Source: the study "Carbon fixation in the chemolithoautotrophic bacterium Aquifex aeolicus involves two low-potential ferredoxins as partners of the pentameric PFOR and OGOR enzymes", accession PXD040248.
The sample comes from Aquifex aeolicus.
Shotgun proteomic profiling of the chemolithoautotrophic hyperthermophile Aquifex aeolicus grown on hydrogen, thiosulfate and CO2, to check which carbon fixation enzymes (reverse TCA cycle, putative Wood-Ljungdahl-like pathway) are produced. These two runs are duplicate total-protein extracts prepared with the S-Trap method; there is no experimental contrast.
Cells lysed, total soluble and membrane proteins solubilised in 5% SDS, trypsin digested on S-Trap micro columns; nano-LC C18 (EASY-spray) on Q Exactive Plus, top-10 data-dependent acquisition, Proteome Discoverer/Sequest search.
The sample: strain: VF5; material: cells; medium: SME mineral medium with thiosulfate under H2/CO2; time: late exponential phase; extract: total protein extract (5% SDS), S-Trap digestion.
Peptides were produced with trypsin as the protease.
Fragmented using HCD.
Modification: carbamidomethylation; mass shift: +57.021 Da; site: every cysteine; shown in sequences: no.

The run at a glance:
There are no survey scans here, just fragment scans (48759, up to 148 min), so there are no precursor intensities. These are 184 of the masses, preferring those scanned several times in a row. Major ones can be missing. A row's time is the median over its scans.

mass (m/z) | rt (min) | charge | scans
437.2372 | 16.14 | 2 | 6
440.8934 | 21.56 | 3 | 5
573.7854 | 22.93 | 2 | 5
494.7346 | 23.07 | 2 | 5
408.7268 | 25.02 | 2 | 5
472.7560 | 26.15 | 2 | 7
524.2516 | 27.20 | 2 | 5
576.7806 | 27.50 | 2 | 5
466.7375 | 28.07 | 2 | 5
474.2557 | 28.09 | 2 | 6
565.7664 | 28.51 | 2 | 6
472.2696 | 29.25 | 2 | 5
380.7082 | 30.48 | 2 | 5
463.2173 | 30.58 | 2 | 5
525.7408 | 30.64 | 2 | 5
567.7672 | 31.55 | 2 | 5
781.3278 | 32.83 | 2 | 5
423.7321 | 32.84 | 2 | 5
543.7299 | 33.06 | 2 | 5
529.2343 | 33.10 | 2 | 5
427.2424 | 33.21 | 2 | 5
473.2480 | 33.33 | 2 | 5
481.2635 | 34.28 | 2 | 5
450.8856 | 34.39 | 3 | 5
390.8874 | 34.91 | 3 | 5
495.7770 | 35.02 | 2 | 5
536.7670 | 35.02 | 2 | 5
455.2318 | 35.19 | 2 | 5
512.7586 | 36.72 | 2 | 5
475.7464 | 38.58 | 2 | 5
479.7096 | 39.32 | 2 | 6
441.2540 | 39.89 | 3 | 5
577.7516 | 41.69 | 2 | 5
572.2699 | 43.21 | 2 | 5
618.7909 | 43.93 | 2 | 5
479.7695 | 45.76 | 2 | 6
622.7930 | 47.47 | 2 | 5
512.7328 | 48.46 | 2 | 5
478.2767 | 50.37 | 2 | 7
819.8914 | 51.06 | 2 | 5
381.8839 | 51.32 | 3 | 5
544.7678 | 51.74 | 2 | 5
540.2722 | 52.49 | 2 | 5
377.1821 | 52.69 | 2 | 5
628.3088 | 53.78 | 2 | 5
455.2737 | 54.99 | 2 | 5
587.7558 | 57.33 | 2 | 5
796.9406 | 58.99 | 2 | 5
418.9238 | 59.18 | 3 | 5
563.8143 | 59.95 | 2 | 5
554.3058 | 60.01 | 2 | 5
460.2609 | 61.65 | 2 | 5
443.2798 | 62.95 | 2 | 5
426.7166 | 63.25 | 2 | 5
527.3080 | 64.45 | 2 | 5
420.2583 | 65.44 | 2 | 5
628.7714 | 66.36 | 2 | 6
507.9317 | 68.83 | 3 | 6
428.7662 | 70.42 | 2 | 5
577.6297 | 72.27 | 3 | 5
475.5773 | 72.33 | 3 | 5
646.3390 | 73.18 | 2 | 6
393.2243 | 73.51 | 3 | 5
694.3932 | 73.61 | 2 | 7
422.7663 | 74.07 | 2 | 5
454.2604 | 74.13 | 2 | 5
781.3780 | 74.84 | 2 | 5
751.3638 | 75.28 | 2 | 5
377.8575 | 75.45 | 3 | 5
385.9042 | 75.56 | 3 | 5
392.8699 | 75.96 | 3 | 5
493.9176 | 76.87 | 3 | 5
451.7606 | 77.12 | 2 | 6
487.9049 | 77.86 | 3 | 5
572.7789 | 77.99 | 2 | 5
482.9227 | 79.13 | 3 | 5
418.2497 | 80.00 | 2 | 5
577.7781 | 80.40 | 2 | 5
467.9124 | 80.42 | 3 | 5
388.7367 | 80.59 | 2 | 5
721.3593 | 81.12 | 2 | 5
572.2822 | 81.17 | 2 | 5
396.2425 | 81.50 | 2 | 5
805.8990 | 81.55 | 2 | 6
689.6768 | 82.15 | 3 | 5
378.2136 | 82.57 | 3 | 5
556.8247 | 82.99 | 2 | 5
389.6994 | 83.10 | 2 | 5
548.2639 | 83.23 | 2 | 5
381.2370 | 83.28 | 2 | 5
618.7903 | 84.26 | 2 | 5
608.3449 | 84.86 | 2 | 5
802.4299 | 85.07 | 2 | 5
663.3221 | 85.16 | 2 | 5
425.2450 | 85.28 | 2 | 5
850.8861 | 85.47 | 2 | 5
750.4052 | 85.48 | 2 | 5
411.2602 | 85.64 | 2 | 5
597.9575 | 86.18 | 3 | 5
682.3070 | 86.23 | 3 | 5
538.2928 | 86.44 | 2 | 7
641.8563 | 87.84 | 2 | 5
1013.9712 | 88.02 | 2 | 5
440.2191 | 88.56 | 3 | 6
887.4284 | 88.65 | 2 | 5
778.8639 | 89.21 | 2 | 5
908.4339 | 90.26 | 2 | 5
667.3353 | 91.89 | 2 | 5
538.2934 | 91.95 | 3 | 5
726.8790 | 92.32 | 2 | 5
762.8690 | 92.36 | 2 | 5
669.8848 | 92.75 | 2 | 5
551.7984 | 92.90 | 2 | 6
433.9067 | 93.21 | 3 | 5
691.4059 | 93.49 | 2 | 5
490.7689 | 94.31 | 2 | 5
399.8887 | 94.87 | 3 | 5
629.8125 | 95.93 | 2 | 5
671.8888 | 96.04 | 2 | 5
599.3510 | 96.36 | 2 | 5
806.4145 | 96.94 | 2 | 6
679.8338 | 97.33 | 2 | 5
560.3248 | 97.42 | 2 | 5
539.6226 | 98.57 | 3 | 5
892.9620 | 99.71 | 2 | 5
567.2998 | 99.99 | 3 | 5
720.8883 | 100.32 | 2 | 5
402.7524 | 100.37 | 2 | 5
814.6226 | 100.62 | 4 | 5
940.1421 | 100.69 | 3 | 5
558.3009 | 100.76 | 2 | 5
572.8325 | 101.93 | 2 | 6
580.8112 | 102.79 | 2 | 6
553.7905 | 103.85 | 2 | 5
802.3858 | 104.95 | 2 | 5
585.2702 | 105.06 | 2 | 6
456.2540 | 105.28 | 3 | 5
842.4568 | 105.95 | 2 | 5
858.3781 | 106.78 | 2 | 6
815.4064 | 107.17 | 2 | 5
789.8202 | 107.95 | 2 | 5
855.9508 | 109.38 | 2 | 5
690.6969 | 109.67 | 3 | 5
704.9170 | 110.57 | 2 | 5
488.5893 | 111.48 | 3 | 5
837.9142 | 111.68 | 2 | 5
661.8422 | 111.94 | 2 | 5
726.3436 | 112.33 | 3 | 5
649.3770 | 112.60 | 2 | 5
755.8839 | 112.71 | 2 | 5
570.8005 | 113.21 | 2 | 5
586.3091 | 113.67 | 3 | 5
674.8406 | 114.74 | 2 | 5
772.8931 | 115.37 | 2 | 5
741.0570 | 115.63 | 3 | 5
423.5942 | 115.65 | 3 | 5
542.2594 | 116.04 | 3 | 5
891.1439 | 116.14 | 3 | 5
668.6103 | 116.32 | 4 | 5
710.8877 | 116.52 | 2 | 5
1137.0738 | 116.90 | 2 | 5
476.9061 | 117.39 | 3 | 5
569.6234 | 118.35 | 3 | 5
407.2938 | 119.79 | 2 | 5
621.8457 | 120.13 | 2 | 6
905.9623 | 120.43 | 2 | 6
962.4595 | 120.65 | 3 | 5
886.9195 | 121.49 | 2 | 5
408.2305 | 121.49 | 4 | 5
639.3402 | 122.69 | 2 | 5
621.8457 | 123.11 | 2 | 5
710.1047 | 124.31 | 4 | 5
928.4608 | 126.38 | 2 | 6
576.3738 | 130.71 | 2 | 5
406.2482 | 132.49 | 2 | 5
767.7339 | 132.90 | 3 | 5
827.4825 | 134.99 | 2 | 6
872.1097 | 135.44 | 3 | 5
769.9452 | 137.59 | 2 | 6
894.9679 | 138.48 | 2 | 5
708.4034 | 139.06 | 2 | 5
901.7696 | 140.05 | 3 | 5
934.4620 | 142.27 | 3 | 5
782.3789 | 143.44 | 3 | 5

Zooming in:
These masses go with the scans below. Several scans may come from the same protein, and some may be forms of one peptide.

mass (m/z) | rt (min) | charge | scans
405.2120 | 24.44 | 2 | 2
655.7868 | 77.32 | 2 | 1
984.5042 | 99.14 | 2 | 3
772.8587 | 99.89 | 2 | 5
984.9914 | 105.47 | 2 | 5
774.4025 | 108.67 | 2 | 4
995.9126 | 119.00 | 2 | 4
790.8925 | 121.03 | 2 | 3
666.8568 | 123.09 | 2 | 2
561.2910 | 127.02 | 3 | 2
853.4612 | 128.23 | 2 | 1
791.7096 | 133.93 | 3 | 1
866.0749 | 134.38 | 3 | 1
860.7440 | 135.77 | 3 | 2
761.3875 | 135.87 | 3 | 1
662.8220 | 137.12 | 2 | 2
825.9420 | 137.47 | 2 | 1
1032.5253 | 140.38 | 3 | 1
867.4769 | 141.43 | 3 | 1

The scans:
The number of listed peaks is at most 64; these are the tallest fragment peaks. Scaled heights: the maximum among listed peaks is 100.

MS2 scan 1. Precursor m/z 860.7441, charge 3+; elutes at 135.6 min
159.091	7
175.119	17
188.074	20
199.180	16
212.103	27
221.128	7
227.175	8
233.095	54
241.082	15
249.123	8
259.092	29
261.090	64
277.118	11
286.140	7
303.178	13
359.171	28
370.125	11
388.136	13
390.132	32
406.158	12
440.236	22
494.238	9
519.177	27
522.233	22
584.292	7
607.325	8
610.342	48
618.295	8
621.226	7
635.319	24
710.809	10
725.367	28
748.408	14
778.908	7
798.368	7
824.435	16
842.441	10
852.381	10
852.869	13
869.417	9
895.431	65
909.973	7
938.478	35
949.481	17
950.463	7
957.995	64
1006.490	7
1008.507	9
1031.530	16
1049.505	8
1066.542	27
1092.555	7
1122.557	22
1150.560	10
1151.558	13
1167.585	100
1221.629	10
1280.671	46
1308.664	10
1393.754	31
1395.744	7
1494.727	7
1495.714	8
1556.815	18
Proposed peptide: MEEEFPNFYLITQNVDGLHQR
Confidence: high, 99%
Ions assigned: 175.119 is y1, 199.180 is LI-CO internal, 212.103 is PN internal, 227.175 is LI internal, 233.095 is a2, 241.082 is EE-H2O internal, 249.123 is EF-CO internal, 259.092 is EE internal, 261.090 is b2, 277.118 is EF internal, 286.140 is DGL internal, 303.178 is y2, 359.171 is FPN internal, 370.125 is EEE-H2O internal, 388.136 is EEE internal, 390.132 is b3, 406.158 is EEF internal, 440.236 is y3, 519.177 is b4, 522.233 is PNFY internal, 584.292 is y10^2, 610.342 is y5, 635.319 is PNFYL internal, 725.367 is y6, 778.908 is y13^2, 824.435 is y7, 938.478 is y8, 949.481 is y16-NH3^2, 957.995 is y16^2, 1031.530 is y17^2, 1049.505 is y9-NH3, 1066.542 is y9, 1150.560 is y10-NH3, 1151.558 is y19-H2O^2, 1167.585 is y10, 1280.671 is y11, 1393.754 is y12, 1556.815 is y13

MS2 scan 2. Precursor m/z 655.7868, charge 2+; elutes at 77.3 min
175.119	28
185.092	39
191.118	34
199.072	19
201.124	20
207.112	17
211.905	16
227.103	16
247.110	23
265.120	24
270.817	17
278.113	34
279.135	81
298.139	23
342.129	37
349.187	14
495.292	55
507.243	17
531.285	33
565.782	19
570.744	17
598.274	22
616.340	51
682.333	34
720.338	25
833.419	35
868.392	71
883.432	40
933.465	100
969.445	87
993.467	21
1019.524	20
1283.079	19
Proposed peptide: DPETGEYTGWR
Confidence: high, 99%
Ions assigned: 175.119 is y1, 185.092 is a2, 342.129 is b3, 598.274 is y10^2, 682.333 is y5, 868.392 is y7, 969.445 is y8

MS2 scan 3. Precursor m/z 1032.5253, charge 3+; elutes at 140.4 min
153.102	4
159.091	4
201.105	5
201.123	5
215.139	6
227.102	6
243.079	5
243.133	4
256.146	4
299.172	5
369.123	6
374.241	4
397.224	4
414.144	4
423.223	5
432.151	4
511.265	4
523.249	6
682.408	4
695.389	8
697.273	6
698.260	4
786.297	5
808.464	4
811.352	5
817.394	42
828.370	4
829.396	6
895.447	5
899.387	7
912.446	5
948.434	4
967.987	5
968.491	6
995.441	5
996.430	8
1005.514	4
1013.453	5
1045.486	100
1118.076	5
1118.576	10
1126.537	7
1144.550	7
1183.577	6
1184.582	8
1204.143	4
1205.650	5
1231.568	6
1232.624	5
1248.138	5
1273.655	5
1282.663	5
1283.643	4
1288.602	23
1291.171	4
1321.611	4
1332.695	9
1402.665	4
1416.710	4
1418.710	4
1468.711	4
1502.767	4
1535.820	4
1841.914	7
Proposed peptide: EMGNPWLNAIKPELTIGSVPMPSDEEIK
Confidence: fairly high, 90%
Ions assigned: 159.091 is imm(W), 215.139 is LT internal, 227.102 is PE internal, 243.079 is b2-H2O, 243.133 is EL internal, 299.172 is LNA internal, 397.224 is PWL internal, 414.144 is b4-H2O, 432.151 is b4, 511.265 is NPWL internal, 523.249 is y9^2, 695.389 is PWLNAI internal, 697.273 is b6-H2O, 698.260 is b6-NH3, 811.352 is b7-NH3, 817.394 is y7, 828.370 is b7, 912.446 is y17-H2O^2, 948.434 is y8, 967.987 is b18-NH3^2, 968.491 is b18-NH3^2+i, 995.441 is b9-H2O, 996.430 is b9-NH3, 1013.453 is b9, 1045.486 is y9, 1126.537 is b10, 1144.550 is y10, 1231.568 is y11, 1288.602 is y12, 1332.695 is y24^2, 1502.767 is y14, 1841.914 is y17

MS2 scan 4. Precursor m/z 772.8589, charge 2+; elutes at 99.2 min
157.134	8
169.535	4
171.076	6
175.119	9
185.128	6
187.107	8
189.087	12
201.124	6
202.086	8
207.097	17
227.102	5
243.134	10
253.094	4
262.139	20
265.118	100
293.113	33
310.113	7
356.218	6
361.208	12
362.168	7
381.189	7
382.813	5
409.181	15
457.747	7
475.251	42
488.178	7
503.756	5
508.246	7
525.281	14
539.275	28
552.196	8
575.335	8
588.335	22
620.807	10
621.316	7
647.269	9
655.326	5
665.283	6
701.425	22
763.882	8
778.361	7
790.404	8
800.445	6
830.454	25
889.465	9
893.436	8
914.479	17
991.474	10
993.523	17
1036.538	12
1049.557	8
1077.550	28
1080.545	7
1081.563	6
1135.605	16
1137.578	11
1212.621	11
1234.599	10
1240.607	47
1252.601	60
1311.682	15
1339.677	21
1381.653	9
Proposed peptide: YEN(deam)GSYELINVDK
Confidence: high, 99%
Ions assigned: 243.134 is EL internal, 262.139 is y2, 265.118 is a2, 293.113 is b2, 356.218 is ELI internal, 361.208 is y3, 475.251 is y4, 552.196 is b5, 588.335 is y5, 701.425 is y6, 830.454 is y7, 993.523 is y8, 1080.545 is y9, 1137.578 is y10, 1234.599 is y11-H2O, 1252.601 is y11, 1381.653 is y12

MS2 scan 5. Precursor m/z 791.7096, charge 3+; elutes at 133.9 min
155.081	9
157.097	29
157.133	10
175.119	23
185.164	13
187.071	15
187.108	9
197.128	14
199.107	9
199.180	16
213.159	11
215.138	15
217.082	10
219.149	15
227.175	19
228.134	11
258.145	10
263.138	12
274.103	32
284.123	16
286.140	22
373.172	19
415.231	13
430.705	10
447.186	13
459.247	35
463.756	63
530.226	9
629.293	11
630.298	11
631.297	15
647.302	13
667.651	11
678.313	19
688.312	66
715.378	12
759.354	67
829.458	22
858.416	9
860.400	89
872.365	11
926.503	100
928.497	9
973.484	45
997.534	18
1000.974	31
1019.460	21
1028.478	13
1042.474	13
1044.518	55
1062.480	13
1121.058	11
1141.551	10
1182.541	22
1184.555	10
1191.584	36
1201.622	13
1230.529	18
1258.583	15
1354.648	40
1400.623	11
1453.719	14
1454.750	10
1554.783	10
Proposed peptide: VGESPGEYTVYFALTAGGDHFR
Confidence: high, 99%
Ions assigned: 155.081 is PG internal, 157.097 is b2, 175.119 is y1, 187.071 is GE internal, 197.128 is LT-H2O internal, 215.138 is LT internal, 217.082 is ES internal, 258.145 is a3, 263.138 is VY internal, 274.103 is GES internal, 284.123 is PGE internal, 286.140 is b3, 373.172 is b4, 430.705 is y8^2, 447.186 is PGEY internal, 459.247 is y3, 631.297 is y5, 647.302 is PGEYTV internal, 688.312 is y6, 759.354 is y7, 860.400 is y8, 973.484 is y9, 1000.974 is y18^2, 1019.460 is b10, 1044.518 is y10, 1182.541 is b11, 1191.584 is y11, 1354.648 is y12, 1400.623 is b13, 1453.719 is y13, 1554.783 is y14

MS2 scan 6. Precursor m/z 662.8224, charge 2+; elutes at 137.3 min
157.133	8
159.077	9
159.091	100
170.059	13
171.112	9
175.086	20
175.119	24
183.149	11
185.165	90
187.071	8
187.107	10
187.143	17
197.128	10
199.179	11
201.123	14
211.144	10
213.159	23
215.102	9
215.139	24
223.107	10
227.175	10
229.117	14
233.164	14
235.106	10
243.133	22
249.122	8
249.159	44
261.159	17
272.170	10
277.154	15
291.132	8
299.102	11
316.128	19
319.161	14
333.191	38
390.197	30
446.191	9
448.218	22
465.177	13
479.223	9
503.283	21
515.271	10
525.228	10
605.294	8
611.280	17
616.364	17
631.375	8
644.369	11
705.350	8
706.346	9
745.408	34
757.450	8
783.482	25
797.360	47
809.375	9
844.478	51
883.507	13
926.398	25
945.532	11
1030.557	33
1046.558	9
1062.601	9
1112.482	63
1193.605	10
Proposed peptide: LVWEWYDWK
Confidence: high, 99%
Ions assigned: 159.091 is imm(W), 185.165 is a2, 213.159 is b2, 333.191 is y2, 448.218 is y3, 465.177 is WYD internal, 611.280 is y4, 797.360 is y5, 926.398 is y6, 1112.482 is y7

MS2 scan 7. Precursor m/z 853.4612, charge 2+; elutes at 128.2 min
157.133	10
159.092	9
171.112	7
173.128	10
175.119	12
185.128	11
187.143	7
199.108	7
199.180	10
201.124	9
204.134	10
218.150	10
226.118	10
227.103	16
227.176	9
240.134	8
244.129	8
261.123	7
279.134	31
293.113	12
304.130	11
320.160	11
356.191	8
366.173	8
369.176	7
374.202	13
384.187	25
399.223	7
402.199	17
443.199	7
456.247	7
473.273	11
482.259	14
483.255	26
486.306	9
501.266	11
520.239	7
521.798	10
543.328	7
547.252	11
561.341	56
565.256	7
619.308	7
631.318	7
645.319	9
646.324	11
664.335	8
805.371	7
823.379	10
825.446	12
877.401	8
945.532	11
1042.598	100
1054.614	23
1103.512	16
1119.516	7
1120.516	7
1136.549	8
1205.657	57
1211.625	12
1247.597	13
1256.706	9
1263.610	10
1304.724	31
Proposed peptide: GTSGVVYPAAELPFVAK
Confidence: fairly high, 90%
Ions assigned: 171.112 is VA internal, 201.124 is y2-NH3, 218.150 is y2, 226.118 is SGV-H2O internal, 240.134 is PAA internal, 244.129 is SGV internal, 261.123 is YP internal, 369.176 is PAAE internal, 374.202 is a5, 384.187 is b5-H2O, 402.199 is b5, 473.273 is y9^2, 482.259 is PAAEL internal, 483.255 is b6-H2O, 501.266 is b6, 521.798 is y10^2, 561.341 is y5, 646.324 is b7-H2O, 664.335 is b7, 945.532 is y9, 1042.598 is y10, 1205.657 is y11, 1304.724 is y12

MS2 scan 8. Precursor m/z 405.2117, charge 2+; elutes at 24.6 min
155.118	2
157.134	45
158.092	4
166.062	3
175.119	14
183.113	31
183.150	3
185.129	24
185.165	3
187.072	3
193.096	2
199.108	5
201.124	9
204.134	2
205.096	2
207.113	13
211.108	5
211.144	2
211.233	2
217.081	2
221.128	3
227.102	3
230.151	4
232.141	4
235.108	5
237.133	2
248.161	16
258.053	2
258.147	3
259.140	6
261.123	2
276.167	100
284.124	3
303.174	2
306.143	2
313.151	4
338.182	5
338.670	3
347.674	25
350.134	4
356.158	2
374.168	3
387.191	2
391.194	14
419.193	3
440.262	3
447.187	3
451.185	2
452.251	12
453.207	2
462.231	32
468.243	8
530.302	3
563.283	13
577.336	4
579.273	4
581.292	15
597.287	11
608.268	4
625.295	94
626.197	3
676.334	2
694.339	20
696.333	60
Proposed peptide: LAYADTR
Confidence: high, 99%
Ions assigned: 157.134 is a2, 158.092 is y1-NH3, 175.119 is y1, 185.129 is b2, 187.072 is AD internal, 207.113 is AY-CO internal, 217.081 is DT internal, 235.108 is AY internal, 259.140 is y2-NH3, 276.167 is y2, 306.143 is AYA internal, 313.151 is y5^2, 350.134 is YAD internal, 374.168 is y3-NH3, 391.194 is y3, 451.185 is YADT internal, 462.231 is y4, 608.268 is y5-NH3, 625.295 is y5, 696.333 is y6

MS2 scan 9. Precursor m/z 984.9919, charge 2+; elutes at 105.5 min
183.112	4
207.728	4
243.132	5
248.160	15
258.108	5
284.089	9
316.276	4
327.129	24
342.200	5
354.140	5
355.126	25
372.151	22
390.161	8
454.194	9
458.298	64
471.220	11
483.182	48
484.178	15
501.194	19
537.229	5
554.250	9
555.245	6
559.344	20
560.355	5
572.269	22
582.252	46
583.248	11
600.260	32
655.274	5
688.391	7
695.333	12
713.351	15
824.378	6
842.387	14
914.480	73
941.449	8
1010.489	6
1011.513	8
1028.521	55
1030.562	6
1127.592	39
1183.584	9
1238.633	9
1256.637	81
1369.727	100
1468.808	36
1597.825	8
Proposed peptide: ENGAQ(deam)VIEVNPEETPITK
Confidence: medium, 65%
Competing matches: EN(deam)GAQVIEVNPEETPITK [very low, 35%]
Ions assigned under the best match: 243.132 is IE internal, 248.160 is y2, 258.108 is GAQ(deam) internal, 284.089 is b3-NH3, 342.200 is Q(deam)VI internal, 354.140 is b4-H2O, 355.126 is b4-NH3, 372.151 is b4, 458.298 is y4, 483.182 is b5-H2O, 501.194 is b5, 559.344 is y5, 572.269 is a6, 582.252 is b6-H2O, 600.260 is b6, 688.391 is y6, 695.333 is b7-H2O, 713.351 is b7, 824.378 is b8-H2O, 842.387 is b8, 914.480 is y8, 941.449 is b9, 1011.513 is y9-NH3, 1028.521 is y9, 1127.592 is y10, 1238.633 is y11-H2O, 1256.637 is y11, 1369.727 is y12, 1468.808 is y13, 1597.825 is y14

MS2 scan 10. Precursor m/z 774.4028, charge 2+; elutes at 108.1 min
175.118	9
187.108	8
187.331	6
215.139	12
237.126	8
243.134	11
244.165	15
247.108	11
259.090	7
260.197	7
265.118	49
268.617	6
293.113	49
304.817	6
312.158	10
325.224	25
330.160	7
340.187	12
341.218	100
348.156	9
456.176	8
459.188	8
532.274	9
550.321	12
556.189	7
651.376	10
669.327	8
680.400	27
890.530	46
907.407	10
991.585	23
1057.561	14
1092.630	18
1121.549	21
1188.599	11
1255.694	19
Proposed peptide: YEYTTPLPEIPPK
Confidence: high, 99%
Ions assigned: 215.139 is EI-CO internal, 243.134 is EI internal, 244.165 is y2, 265.118 is a2, 293.113 is b2, 340.187 is LPE internal, 341.218 is y3, 456.176 is b3, 550.321 is PLPEI internal, 680.400 is y6, 890.530 is y8, 991.585 is y9, 1092.630 is y10, 1255.694 is y11

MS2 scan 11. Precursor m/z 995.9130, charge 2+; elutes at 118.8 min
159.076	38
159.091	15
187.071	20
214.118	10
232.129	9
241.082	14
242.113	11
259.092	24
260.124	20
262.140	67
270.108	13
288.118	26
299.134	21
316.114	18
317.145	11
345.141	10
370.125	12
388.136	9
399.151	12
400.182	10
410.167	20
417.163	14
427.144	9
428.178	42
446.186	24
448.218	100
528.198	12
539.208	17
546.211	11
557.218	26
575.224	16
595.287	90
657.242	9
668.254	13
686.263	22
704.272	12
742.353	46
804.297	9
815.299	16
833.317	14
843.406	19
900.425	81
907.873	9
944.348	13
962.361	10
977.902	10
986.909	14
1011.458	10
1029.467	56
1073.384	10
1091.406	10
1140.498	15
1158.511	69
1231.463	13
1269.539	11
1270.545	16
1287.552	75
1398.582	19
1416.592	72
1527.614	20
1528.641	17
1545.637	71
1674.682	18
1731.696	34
Proposed peptide: TGTGEEEEEEGTFFWDK
Confidence: high, 99%
Ions assigned: 159.076 is b2, 159.091 is imm(W), 187.071 is GE internal, 232.129 is a3, 241.082 is EE-H2O internal, 242.113 is b3-H2O, 259.092 is EE internal, 260.124 is b3, 262.140 is y2, 270.108 is TGE-H2O internal, 288.118 is TGE internal, 299.134 is b4-H2O, 316.114 is GEE internal, 317.145 is b4, 345.141 is GTGE internal, 370.125 is EEE-H2O internal, 388.136 is EEE internal, 417.163 is TGEE internal, 428.178 is b5-H2O, 446.186 is b5, 448.218 is y3, 557.218 is b6-H2O, 595.287 is y4, 686.263 is b7-H2O, 704.272 is b7, 742.353 is y5, 815.299 is b8-H2O, 833.317 is b8, 843.406 is y6, 900.425 is y7, 907.873 is y15-H2O^2, 944.348 is b9-H2O, 962.361 is b9, 986.909 is precursor-H2O^2, 1011.458 is y8-H2O, 1029.467 is y8, 1073.384 is b10-H2O, 1091.406 is b10, 1140.498 is y9-H2O, 1158.511 is y9, 1231.463 is b12-H2O, 1269.539 is y10-H2O, 1270.545 is y10-H2O+i, 1287.552 is y10, 1398.582 is y11-H2O, 1416.592 is y11, 1527.614 is y12-H2O, 1545.637 is y12, 1674.682 is y13, 1731.696 is y14

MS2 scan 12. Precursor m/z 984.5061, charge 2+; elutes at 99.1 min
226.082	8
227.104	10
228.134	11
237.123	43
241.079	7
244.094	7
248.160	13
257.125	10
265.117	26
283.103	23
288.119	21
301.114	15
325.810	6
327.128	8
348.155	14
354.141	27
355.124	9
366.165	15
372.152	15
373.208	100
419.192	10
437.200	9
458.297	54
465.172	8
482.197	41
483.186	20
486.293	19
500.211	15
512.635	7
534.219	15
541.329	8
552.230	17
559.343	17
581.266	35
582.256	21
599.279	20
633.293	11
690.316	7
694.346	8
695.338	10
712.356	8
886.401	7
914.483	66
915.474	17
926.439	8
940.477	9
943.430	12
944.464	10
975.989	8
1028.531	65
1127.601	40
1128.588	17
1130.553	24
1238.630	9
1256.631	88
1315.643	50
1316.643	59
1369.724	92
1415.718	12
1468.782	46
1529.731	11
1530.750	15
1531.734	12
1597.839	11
Proposed peptide: ENGAQVIEVNPEETPITK
Confidence: fairly high, 90%
Ions assigned: 226.082 is b2-H2O, 227.104 is PE internal, 228.134 is QV internal, 244.094 is b2, 248.160 is y2, 257.125 is GAQ internal, 283.103 is b3-H2O, 301.114 is b3, 354.141 is b4-H2O, 355.124 is b4-NH3, 372.152 is b4, 458.297 is y4, 482.197 is b5-H2O, 483.186 is b5-NH3, 500.211 is b5, 541.329 is y5-H2O, 559.343 is y5, 581.266 is b6-H2O, 582.256 is b6-NH3, 599.279 is b6, 694.346 is b7-H2O, 695.338 is b7-NH3, 712.356 is b7, 914.483 is y8, 940.477 is b9, 975.989 is precursor-NH3^2, 1028.531 is y9, 1127.601 is y10, 1238.630 is y11-H2O, 1256.631 is y11, 1369.724 is y12, 1468.782 is y13

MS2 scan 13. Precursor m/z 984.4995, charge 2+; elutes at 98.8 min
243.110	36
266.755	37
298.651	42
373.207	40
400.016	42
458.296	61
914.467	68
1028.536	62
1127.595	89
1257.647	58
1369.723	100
Same precursor as scan 12 and at about the same time. Recurring here: that scan's y4, y8, y9, y10 and y12.
Proposed peptide: ENGAQVIEVNPEETPITK
Confidence: fairly high, 90%
Ions assigned: 243.110 is NGA internal, 458.296 is y4, 914.467 is y8, 1028.536 is y9, 1127.595 is y10, 1369.723 is y12

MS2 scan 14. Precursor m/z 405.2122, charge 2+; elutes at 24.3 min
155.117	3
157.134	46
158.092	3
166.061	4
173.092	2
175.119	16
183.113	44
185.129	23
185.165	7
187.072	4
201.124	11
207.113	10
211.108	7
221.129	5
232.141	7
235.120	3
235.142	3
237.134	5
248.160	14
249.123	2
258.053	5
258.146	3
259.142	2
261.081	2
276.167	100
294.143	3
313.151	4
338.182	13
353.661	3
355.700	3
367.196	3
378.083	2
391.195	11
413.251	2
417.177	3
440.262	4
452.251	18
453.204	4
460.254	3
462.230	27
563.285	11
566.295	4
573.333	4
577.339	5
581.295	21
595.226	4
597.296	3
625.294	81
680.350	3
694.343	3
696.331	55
Same precursor as scan 8 and at about the same time. Recurring here: scan 8's b2, y1, y2, y3, y4, y5, y5^2 and y6.
Proposed peptide: LAYADTR
Confidence: high, 99%
Ions assigned: 157.134 is a2, 158.092 is y1-NH3, 175.119 is y1, 185.129 is b2, 187.072 is AD internal, 259.142 is y2-NH3, 276.167 is y2, 313.151 is y5^2, 391.195 is y3, 462.230 is y4, 625.294 is y5, 696.331 is y6

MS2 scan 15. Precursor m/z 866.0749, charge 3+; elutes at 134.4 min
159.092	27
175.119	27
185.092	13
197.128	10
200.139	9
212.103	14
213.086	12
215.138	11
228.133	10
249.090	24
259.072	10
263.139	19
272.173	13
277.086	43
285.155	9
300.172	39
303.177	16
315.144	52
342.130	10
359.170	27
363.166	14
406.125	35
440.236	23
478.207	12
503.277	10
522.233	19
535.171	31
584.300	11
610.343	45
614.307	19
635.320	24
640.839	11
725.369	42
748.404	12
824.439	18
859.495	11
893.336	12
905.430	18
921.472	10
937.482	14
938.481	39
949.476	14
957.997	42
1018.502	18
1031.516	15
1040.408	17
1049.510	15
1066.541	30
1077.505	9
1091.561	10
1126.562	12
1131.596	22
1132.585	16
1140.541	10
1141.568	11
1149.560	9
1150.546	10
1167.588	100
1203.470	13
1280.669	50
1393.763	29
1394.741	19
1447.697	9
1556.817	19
Relative to scan 1, the neutral mass is about 15.99 Da heavier. The peaks in common include that scan's y8, y9, y10, y10^2, y11, y12, y13 and y16^2. Shifted by that mass: that scan's b2 to 277.086, b3 to 406.125, b4 to 535.171.
Proposed peptide: M(ox)EEEFPNFYLITQNVDGLHQR
Confidence: high, 99%
Ions assigned: 175.119 is y1, 197.128 is IT-H2O internal, 212.103 is PN internal, 213.086 is b2-CH4SO, 215.138 is IT internal, 249.090 is a2, 259.072 is b2-H2O, 277.086 is b2, 303.177 is y2, 342.130 is b3-CH4SO, 359.170 is FPN internal, 406.125 is b3, 440.236 is y3, 522.233 is PNFY internal, 535.171 is b4, 584.300 is y10^2, 610.343 is y5, 635.320 is PNFYL internal, 640.839 is y11^2, 725.369 is y6, 748.404 is PNFYLI internal, 824.439 is y7, 893.336 is b7, 938.481 is y8, 949.476 is y16-NH3^2, 957.997 is y16^2, 1040.408 is b8, 1049.510 is y9-NH3, 1066.541 is y9, 1167.588 is y10, 1203.470 is b9, 1280.669 is y11, 1393.763 is y12, 1556.817 is y13

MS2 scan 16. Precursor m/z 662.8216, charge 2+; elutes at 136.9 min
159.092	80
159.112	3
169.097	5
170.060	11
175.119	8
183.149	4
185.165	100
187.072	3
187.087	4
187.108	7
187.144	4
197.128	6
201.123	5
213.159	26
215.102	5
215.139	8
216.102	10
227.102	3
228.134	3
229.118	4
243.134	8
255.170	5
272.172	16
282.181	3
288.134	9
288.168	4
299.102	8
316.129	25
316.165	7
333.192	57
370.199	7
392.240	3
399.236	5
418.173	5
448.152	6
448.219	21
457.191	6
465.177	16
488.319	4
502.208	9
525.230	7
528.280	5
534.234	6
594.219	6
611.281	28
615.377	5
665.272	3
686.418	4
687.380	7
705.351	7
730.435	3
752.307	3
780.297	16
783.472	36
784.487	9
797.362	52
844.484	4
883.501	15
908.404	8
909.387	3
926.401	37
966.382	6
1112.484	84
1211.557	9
Same precursor as scan 6 and at about the same time. The peaks in common include scan 6's b2, y2, y3, y4, y5, y6 and y7.
Proposed peptide: LVWEWYDWK
Confidence: high, 99%
Ions assigned: 159.092 is imm(W), 185.165 is a2, 213.159 is b2, 288.134 is WE-CO internal, 316.129 is WE internal, 316.165 is y2-NH3, 333.192 is y2, 399.236 is b3, 448.219 is y3, 465.177 is WYD internal, 502.208 is WEW internal, 528.280 is b4, 594.219 is EWYD internal, 611.281 is y4, 665.272 is WEWY internal, 797.362 is y5, 926.401 is y6, 1112.484 is y7, 1211.557 is y8

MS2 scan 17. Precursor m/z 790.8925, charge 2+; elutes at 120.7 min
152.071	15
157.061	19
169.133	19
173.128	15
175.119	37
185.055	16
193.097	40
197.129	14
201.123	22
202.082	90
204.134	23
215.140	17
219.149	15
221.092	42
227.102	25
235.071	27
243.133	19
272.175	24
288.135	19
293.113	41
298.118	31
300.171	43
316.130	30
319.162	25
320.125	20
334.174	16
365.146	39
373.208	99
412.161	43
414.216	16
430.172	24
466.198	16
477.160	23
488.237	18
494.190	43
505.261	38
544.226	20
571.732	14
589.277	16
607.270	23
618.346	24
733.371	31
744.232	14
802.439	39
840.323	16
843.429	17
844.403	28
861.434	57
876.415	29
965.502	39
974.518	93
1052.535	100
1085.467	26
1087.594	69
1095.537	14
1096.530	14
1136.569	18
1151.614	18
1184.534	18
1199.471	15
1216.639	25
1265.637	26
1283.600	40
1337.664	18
Proposed peptide: SNYEILQDISVDGK
Confidence: high, 99%
Ions assigned: 185.055 is b2-NH3, 202.082 is b2, 204.134 is y2, 319.162 is y3, 365.146 is b3, 477.160 is b4-NH3, 488.237 is y5-NH3, 494.190 is b4, 505.261 is y5, 607.270 is b5, 618.346 is y6, 733.371 is y7, 843.429 is y8-H2O, 844.403 is y8-NH3, 861.434 is y8, 974.518 is y9, 1087.594 is y10, 1216.639 is y11

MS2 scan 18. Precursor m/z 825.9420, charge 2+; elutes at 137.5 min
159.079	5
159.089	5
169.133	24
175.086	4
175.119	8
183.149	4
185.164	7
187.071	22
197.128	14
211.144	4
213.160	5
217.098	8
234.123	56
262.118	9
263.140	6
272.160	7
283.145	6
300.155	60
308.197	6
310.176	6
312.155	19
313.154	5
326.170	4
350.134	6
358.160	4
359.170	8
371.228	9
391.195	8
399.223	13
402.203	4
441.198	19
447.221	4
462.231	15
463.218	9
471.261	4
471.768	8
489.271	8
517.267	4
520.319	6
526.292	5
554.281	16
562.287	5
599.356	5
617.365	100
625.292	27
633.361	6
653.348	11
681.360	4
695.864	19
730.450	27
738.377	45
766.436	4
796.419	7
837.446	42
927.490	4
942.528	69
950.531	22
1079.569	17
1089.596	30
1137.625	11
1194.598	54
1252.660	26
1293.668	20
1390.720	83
Proposed peptide: GELVYFPDIPPIYK
Confidence: high, 99%
Ions assigned: 159.079 is a2, 187.071 is b2, 272.160 is a3, 300.155 is b3, 308.197 is IPP internal, 310.176 is y2, 326.170 is PDI internal, 371.228 is a4, 399.223 is b4, 471.261 is PPIY internal, 471.768 is y8^2, 562.287 is b5, 617.365 is y5, 633.361 is PDIPPI internal, 730.450 is y6, 942.528 is y8, 1089.596 is y9, 1252.660 is y10
Probable co-eluting peptide: NFPVDELVLYASER (2+, m/z 826.42): 175.119 is y1, 262.118 is b2, 359.170 is b3, 391.195 is y3, 462.231 is y4, 625.292 is y5, 738.377 is y6, 837.446 is y7, 950.531 is y8, 1079.569 is y9, 1194.598 is y10, 1293.668 is y11, 1390.720 is y12

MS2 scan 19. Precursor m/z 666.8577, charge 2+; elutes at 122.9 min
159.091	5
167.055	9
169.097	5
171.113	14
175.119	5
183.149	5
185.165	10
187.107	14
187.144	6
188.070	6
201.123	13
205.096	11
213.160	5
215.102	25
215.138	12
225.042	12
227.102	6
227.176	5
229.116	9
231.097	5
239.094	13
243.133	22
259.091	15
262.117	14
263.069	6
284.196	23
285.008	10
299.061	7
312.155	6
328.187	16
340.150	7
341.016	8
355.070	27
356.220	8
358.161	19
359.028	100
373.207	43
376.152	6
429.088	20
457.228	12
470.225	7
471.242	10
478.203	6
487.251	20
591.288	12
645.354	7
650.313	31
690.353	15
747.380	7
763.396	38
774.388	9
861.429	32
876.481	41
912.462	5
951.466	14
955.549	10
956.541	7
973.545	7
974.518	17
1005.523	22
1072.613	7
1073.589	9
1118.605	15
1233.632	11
Proposed peptide: VDLELLYNPEK
Confidence: high, 99%
Ions assigned: 187.107 is a2, 215.102 is b2, 328.187 is b3, 340.150 is DLE-H2O internal, 356.220 is LEL internal, 358.161 is DLE internal, 373.207 is y3, 457.228 is b4, 470.225 is y4-NH3, 471.242 is DLEL internal, 487.251 is y4, 650.313 is y5, 763.396 is y6, 876.481 is y7, 1005.523 is y8, 1118.605 is y9, 1233.632 is y10

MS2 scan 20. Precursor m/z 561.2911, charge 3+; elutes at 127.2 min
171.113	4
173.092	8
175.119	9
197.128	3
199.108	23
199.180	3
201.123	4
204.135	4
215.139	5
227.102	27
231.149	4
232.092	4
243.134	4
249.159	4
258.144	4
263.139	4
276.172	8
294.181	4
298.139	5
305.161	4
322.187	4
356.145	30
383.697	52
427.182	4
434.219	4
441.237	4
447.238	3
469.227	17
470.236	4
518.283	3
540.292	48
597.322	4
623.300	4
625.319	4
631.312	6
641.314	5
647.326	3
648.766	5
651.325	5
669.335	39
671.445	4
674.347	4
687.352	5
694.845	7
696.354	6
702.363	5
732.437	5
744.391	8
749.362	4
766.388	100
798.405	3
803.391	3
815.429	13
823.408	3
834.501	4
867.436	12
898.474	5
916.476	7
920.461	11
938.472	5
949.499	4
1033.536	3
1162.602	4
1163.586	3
Proposed peptide: FKPEELATPEAFFR
Confidence: high, 99%
Ions assigned: 171.113 is TP-CO internal, 173.092 is AT internal, 175.119 is y1, 199.108 is TP internal, 215.139 is EL-CO internal, 227.102 is PE internal, 243.134 is EL internal, 276.172 is b2, 298.139 is PEA internal, 305.161 is y2-NH3, 322.187 is y2, 356.145 is PEE internal, 383.697 is y6^2, 434.219 is y7^2, 469.227 is PEEL internal, 540.292 is y4, 631.312 is b5, 641.314 is PEELAT internal, 651.325 is y5-H2O, 669.335 is y5, 694.845 is y12-H2O^2, 744.391 is b6, 749.362 is y6-NH3, 766.388 is y6, 798.405 is b7-NH3, 815.429 is b7, 867.436 is y7, 898.474 is b8-H2O, 916.476 is b8, 920.461 is y8-H2O, 938.472 is y8

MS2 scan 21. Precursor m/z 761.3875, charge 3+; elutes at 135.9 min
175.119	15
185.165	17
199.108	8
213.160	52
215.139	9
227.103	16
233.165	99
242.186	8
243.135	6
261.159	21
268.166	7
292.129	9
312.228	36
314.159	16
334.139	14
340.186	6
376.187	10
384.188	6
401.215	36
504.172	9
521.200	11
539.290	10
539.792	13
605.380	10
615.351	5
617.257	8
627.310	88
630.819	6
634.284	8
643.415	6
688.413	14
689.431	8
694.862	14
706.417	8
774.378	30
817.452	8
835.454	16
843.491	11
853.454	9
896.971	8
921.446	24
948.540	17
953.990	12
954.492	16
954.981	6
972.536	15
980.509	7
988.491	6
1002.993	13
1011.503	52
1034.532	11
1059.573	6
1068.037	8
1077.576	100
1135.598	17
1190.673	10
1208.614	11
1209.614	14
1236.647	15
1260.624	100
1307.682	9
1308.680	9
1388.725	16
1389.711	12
Proposed peptide: FIDNSGFIKPELFFPEPER
Confidence: high, 99%
Ions assigned: 175.119 is y1, 199.108 is PE-CO internal, 215.139 is EL-CO internal, 227.103 is PE internal, 233.165 is a2, 242.186 is IK internal, 243.135 is EL internal, 261.159 is b2, 292.129 is SGF internal, 314.159 is y5^2, 340.186 is PEL internal, 376.187 is b3, 384.188 is y3-NH3, 401.215 is y3, 617.257 is b6-NH3, 627.310 is y5, 630.819 is y10^2, 634.284 is b6, 694.862 is y11^2, 774.378 is y6, 853.454 is y14^2, 896.971 is y15^2, 921.446 is y7, 953.990 is y16^2, 954.492 is y16^2+i, 1002.993 is y17-NH3^2, 1011.503 is y17^2, 1034.532 is y8, 1068.037 is y18^2, 1260.624 is y10, 1388.725 is y11

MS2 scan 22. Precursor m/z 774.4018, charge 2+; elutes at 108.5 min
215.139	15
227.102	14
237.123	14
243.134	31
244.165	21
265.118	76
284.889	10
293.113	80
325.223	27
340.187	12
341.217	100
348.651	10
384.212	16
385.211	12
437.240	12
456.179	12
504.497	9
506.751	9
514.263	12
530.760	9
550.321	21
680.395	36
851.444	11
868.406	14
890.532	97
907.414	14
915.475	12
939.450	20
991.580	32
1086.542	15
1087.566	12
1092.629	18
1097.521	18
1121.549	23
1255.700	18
The same precursor as scan 10 and at about the same time. Recurring here: that scan's b3, y2, y3, y6, y8, y9, y10 and y11.
Proposed peptide: YEYTTPLPEIPPK
Confidence: high, 99%
Ions assigned: 215.139 is EI-CO internal, 227.102 is PE internal, 243.134 is EI internal, 244.165 is y2, 265.118 is a2, 293.113 is b2, 340.187 is LPE internal, 341.217 is y3, 437.240 is PLPE internal, 456.179 is b3, 550.321 is PLPEI internal, 680.395 is y6, 868.406 is b7, 890.532 is y8, 991.580 is y9, 1092.629 is y10, 1255.700 is y11

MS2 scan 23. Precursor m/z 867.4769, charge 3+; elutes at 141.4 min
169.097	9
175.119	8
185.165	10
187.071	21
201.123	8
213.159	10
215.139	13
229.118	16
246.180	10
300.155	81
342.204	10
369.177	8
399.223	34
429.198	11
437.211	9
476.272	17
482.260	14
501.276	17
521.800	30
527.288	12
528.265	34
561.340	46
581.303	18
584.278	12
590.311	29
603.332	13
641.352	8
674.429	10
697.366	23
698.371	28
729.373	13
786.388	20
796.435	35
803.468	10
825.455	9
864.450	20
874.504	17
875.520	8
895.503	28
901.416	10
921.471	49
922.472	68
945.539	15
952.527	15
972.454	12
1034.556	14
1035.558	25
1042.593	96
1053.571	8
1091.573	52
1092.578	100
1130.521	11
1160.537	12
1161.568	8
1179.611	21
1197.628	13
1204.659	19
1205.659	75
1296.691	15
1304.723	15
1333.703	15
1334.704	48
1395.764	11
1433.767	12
Relative to scan 7, the neutral mass is about 894.50 Da heavier. The peaks in common include scan 7's y5, y9, y10, y10^2, y11 and y12. Moved by the same mass: that scan's b5 to 1296.691 (b13 here), b6 to 1395.764 (b14 here).
Proposed peptide: EAHVFIVVGTSGVVYPAAELPFVAK
Confidence: fairly high, 95%
Ions assigned: 169.097 is PA internal, 185.165 is IV-CO internal, 201.123 is y2-NH3, 213.159 is IV internal, 369.177 is PAAE internal, 437.211 is b4, 482.260 is PAAEL internal, 521.800 is y10^2, 527.288 is b10^2, 561.340 is y5, 584.278 is b5, 590.311 is b12-H2O^2, 603.332 is y11^2, 674.429 is y6, 697.366 is b6, 796.435 is b7, 803.468 is y7, 874.504 is y8, 895.503 is b8, 945.539 is y9, 952.527 is b9, 1035.558 is b10-H2O, 1042.593 is y10, 1053.571 is b10, 1179.611 is b12-H2O, 1197.628 is b12, 1205.659 is y11, 1296.691 is b13, 1304.723 is y12, 1395.764 is b14
Probable co-eluting peptide: DALVEIGIGGMTVTEVK (2+, m/z 866.46): 187.071 is b2, 246.180 is y2, 300.155 is b3, 399.223 is b4, 476.272 is y4, 528.265 is b5, 641.352 is b6, 698.371 is b7, 864.450 is y8, 921.471 is y9, 1034.556 is y10, 1091.573 is y11, 1204.659 is y12, 1333.703 is y13

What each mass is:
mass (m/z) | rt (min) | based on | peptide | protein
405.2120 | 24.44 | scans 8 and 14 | LAYADTR | aq_1262
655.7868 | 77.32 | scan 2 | DPETGEYTGWR | aq_1262
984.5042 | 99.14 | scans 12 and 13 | ENGAQVIEVNPEETPITK | cobB
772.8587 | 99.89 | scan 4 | YEN(deam)GSYELINVDK | aq_1262
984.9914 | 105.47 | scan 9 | ENGAQ(deam)VIEVNPEETPITK (site uncertain) | cobB
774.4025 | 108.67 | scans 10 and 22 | YEYTTPLPEIPPK | cobB
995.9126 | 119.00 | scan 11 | TGTGEEEEEEGTFFWDK | aq_1262
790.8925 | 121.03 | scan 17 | SNYEILQDISVDGK | aq_1262
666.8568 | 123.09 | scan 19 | VDLELLYNPEK | aq_1262
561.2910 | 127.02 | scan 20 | FKPEELATPEAFFR | cobB
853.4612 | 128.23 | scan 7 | GTSGVVYPAAELPFVAK | cobB
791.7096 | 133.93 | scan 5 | VGESPGEYTVYFALTAGGDHFR | aq_1262
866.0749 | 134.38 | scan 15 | M(ox)EEEFPNFYLITQNVDGLHQR | cobB
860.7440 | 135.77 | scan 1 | MEEEFPNFYLITQNVDGLHQR | cobB
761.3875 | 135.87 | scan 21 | FIDNSGFIKPELFFPEPER | aq_1262
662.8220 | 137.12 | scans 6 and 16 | LVWEWYDWK | cobB
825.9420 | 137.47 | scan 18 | GELVYFPDIPPIYK | aq_1262
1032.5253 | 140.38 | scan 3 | EMGNPWLNAIKPELTIGSVPMPSDEEIK | aq_1262
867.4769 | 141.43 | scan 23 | EAHVFIVVGTSGVVYPAAELPFVAK | cobB

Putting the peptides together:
- Scans 1, 6, 7, 9, 10, 12, 13, 15, 16, 20, 22 and 23: 7 peptides of NAD-dependent protein deacylase (cobB, O67919). These scans cover residues 33-46, 50-58, 77-97, 123-135 and 168-210 of its 239 residues.
- Scans 2, 3, 4, 5, 8, 11, 14, 17, 18, 19 and 21: 10 peptides of Uncharacterized lipoprotein aq_1262 (aq_1262, O67301). These scans cover residues 98-125, 143-169, 175-185, 308-331, 433-479 and 482-500 of its 564 residues.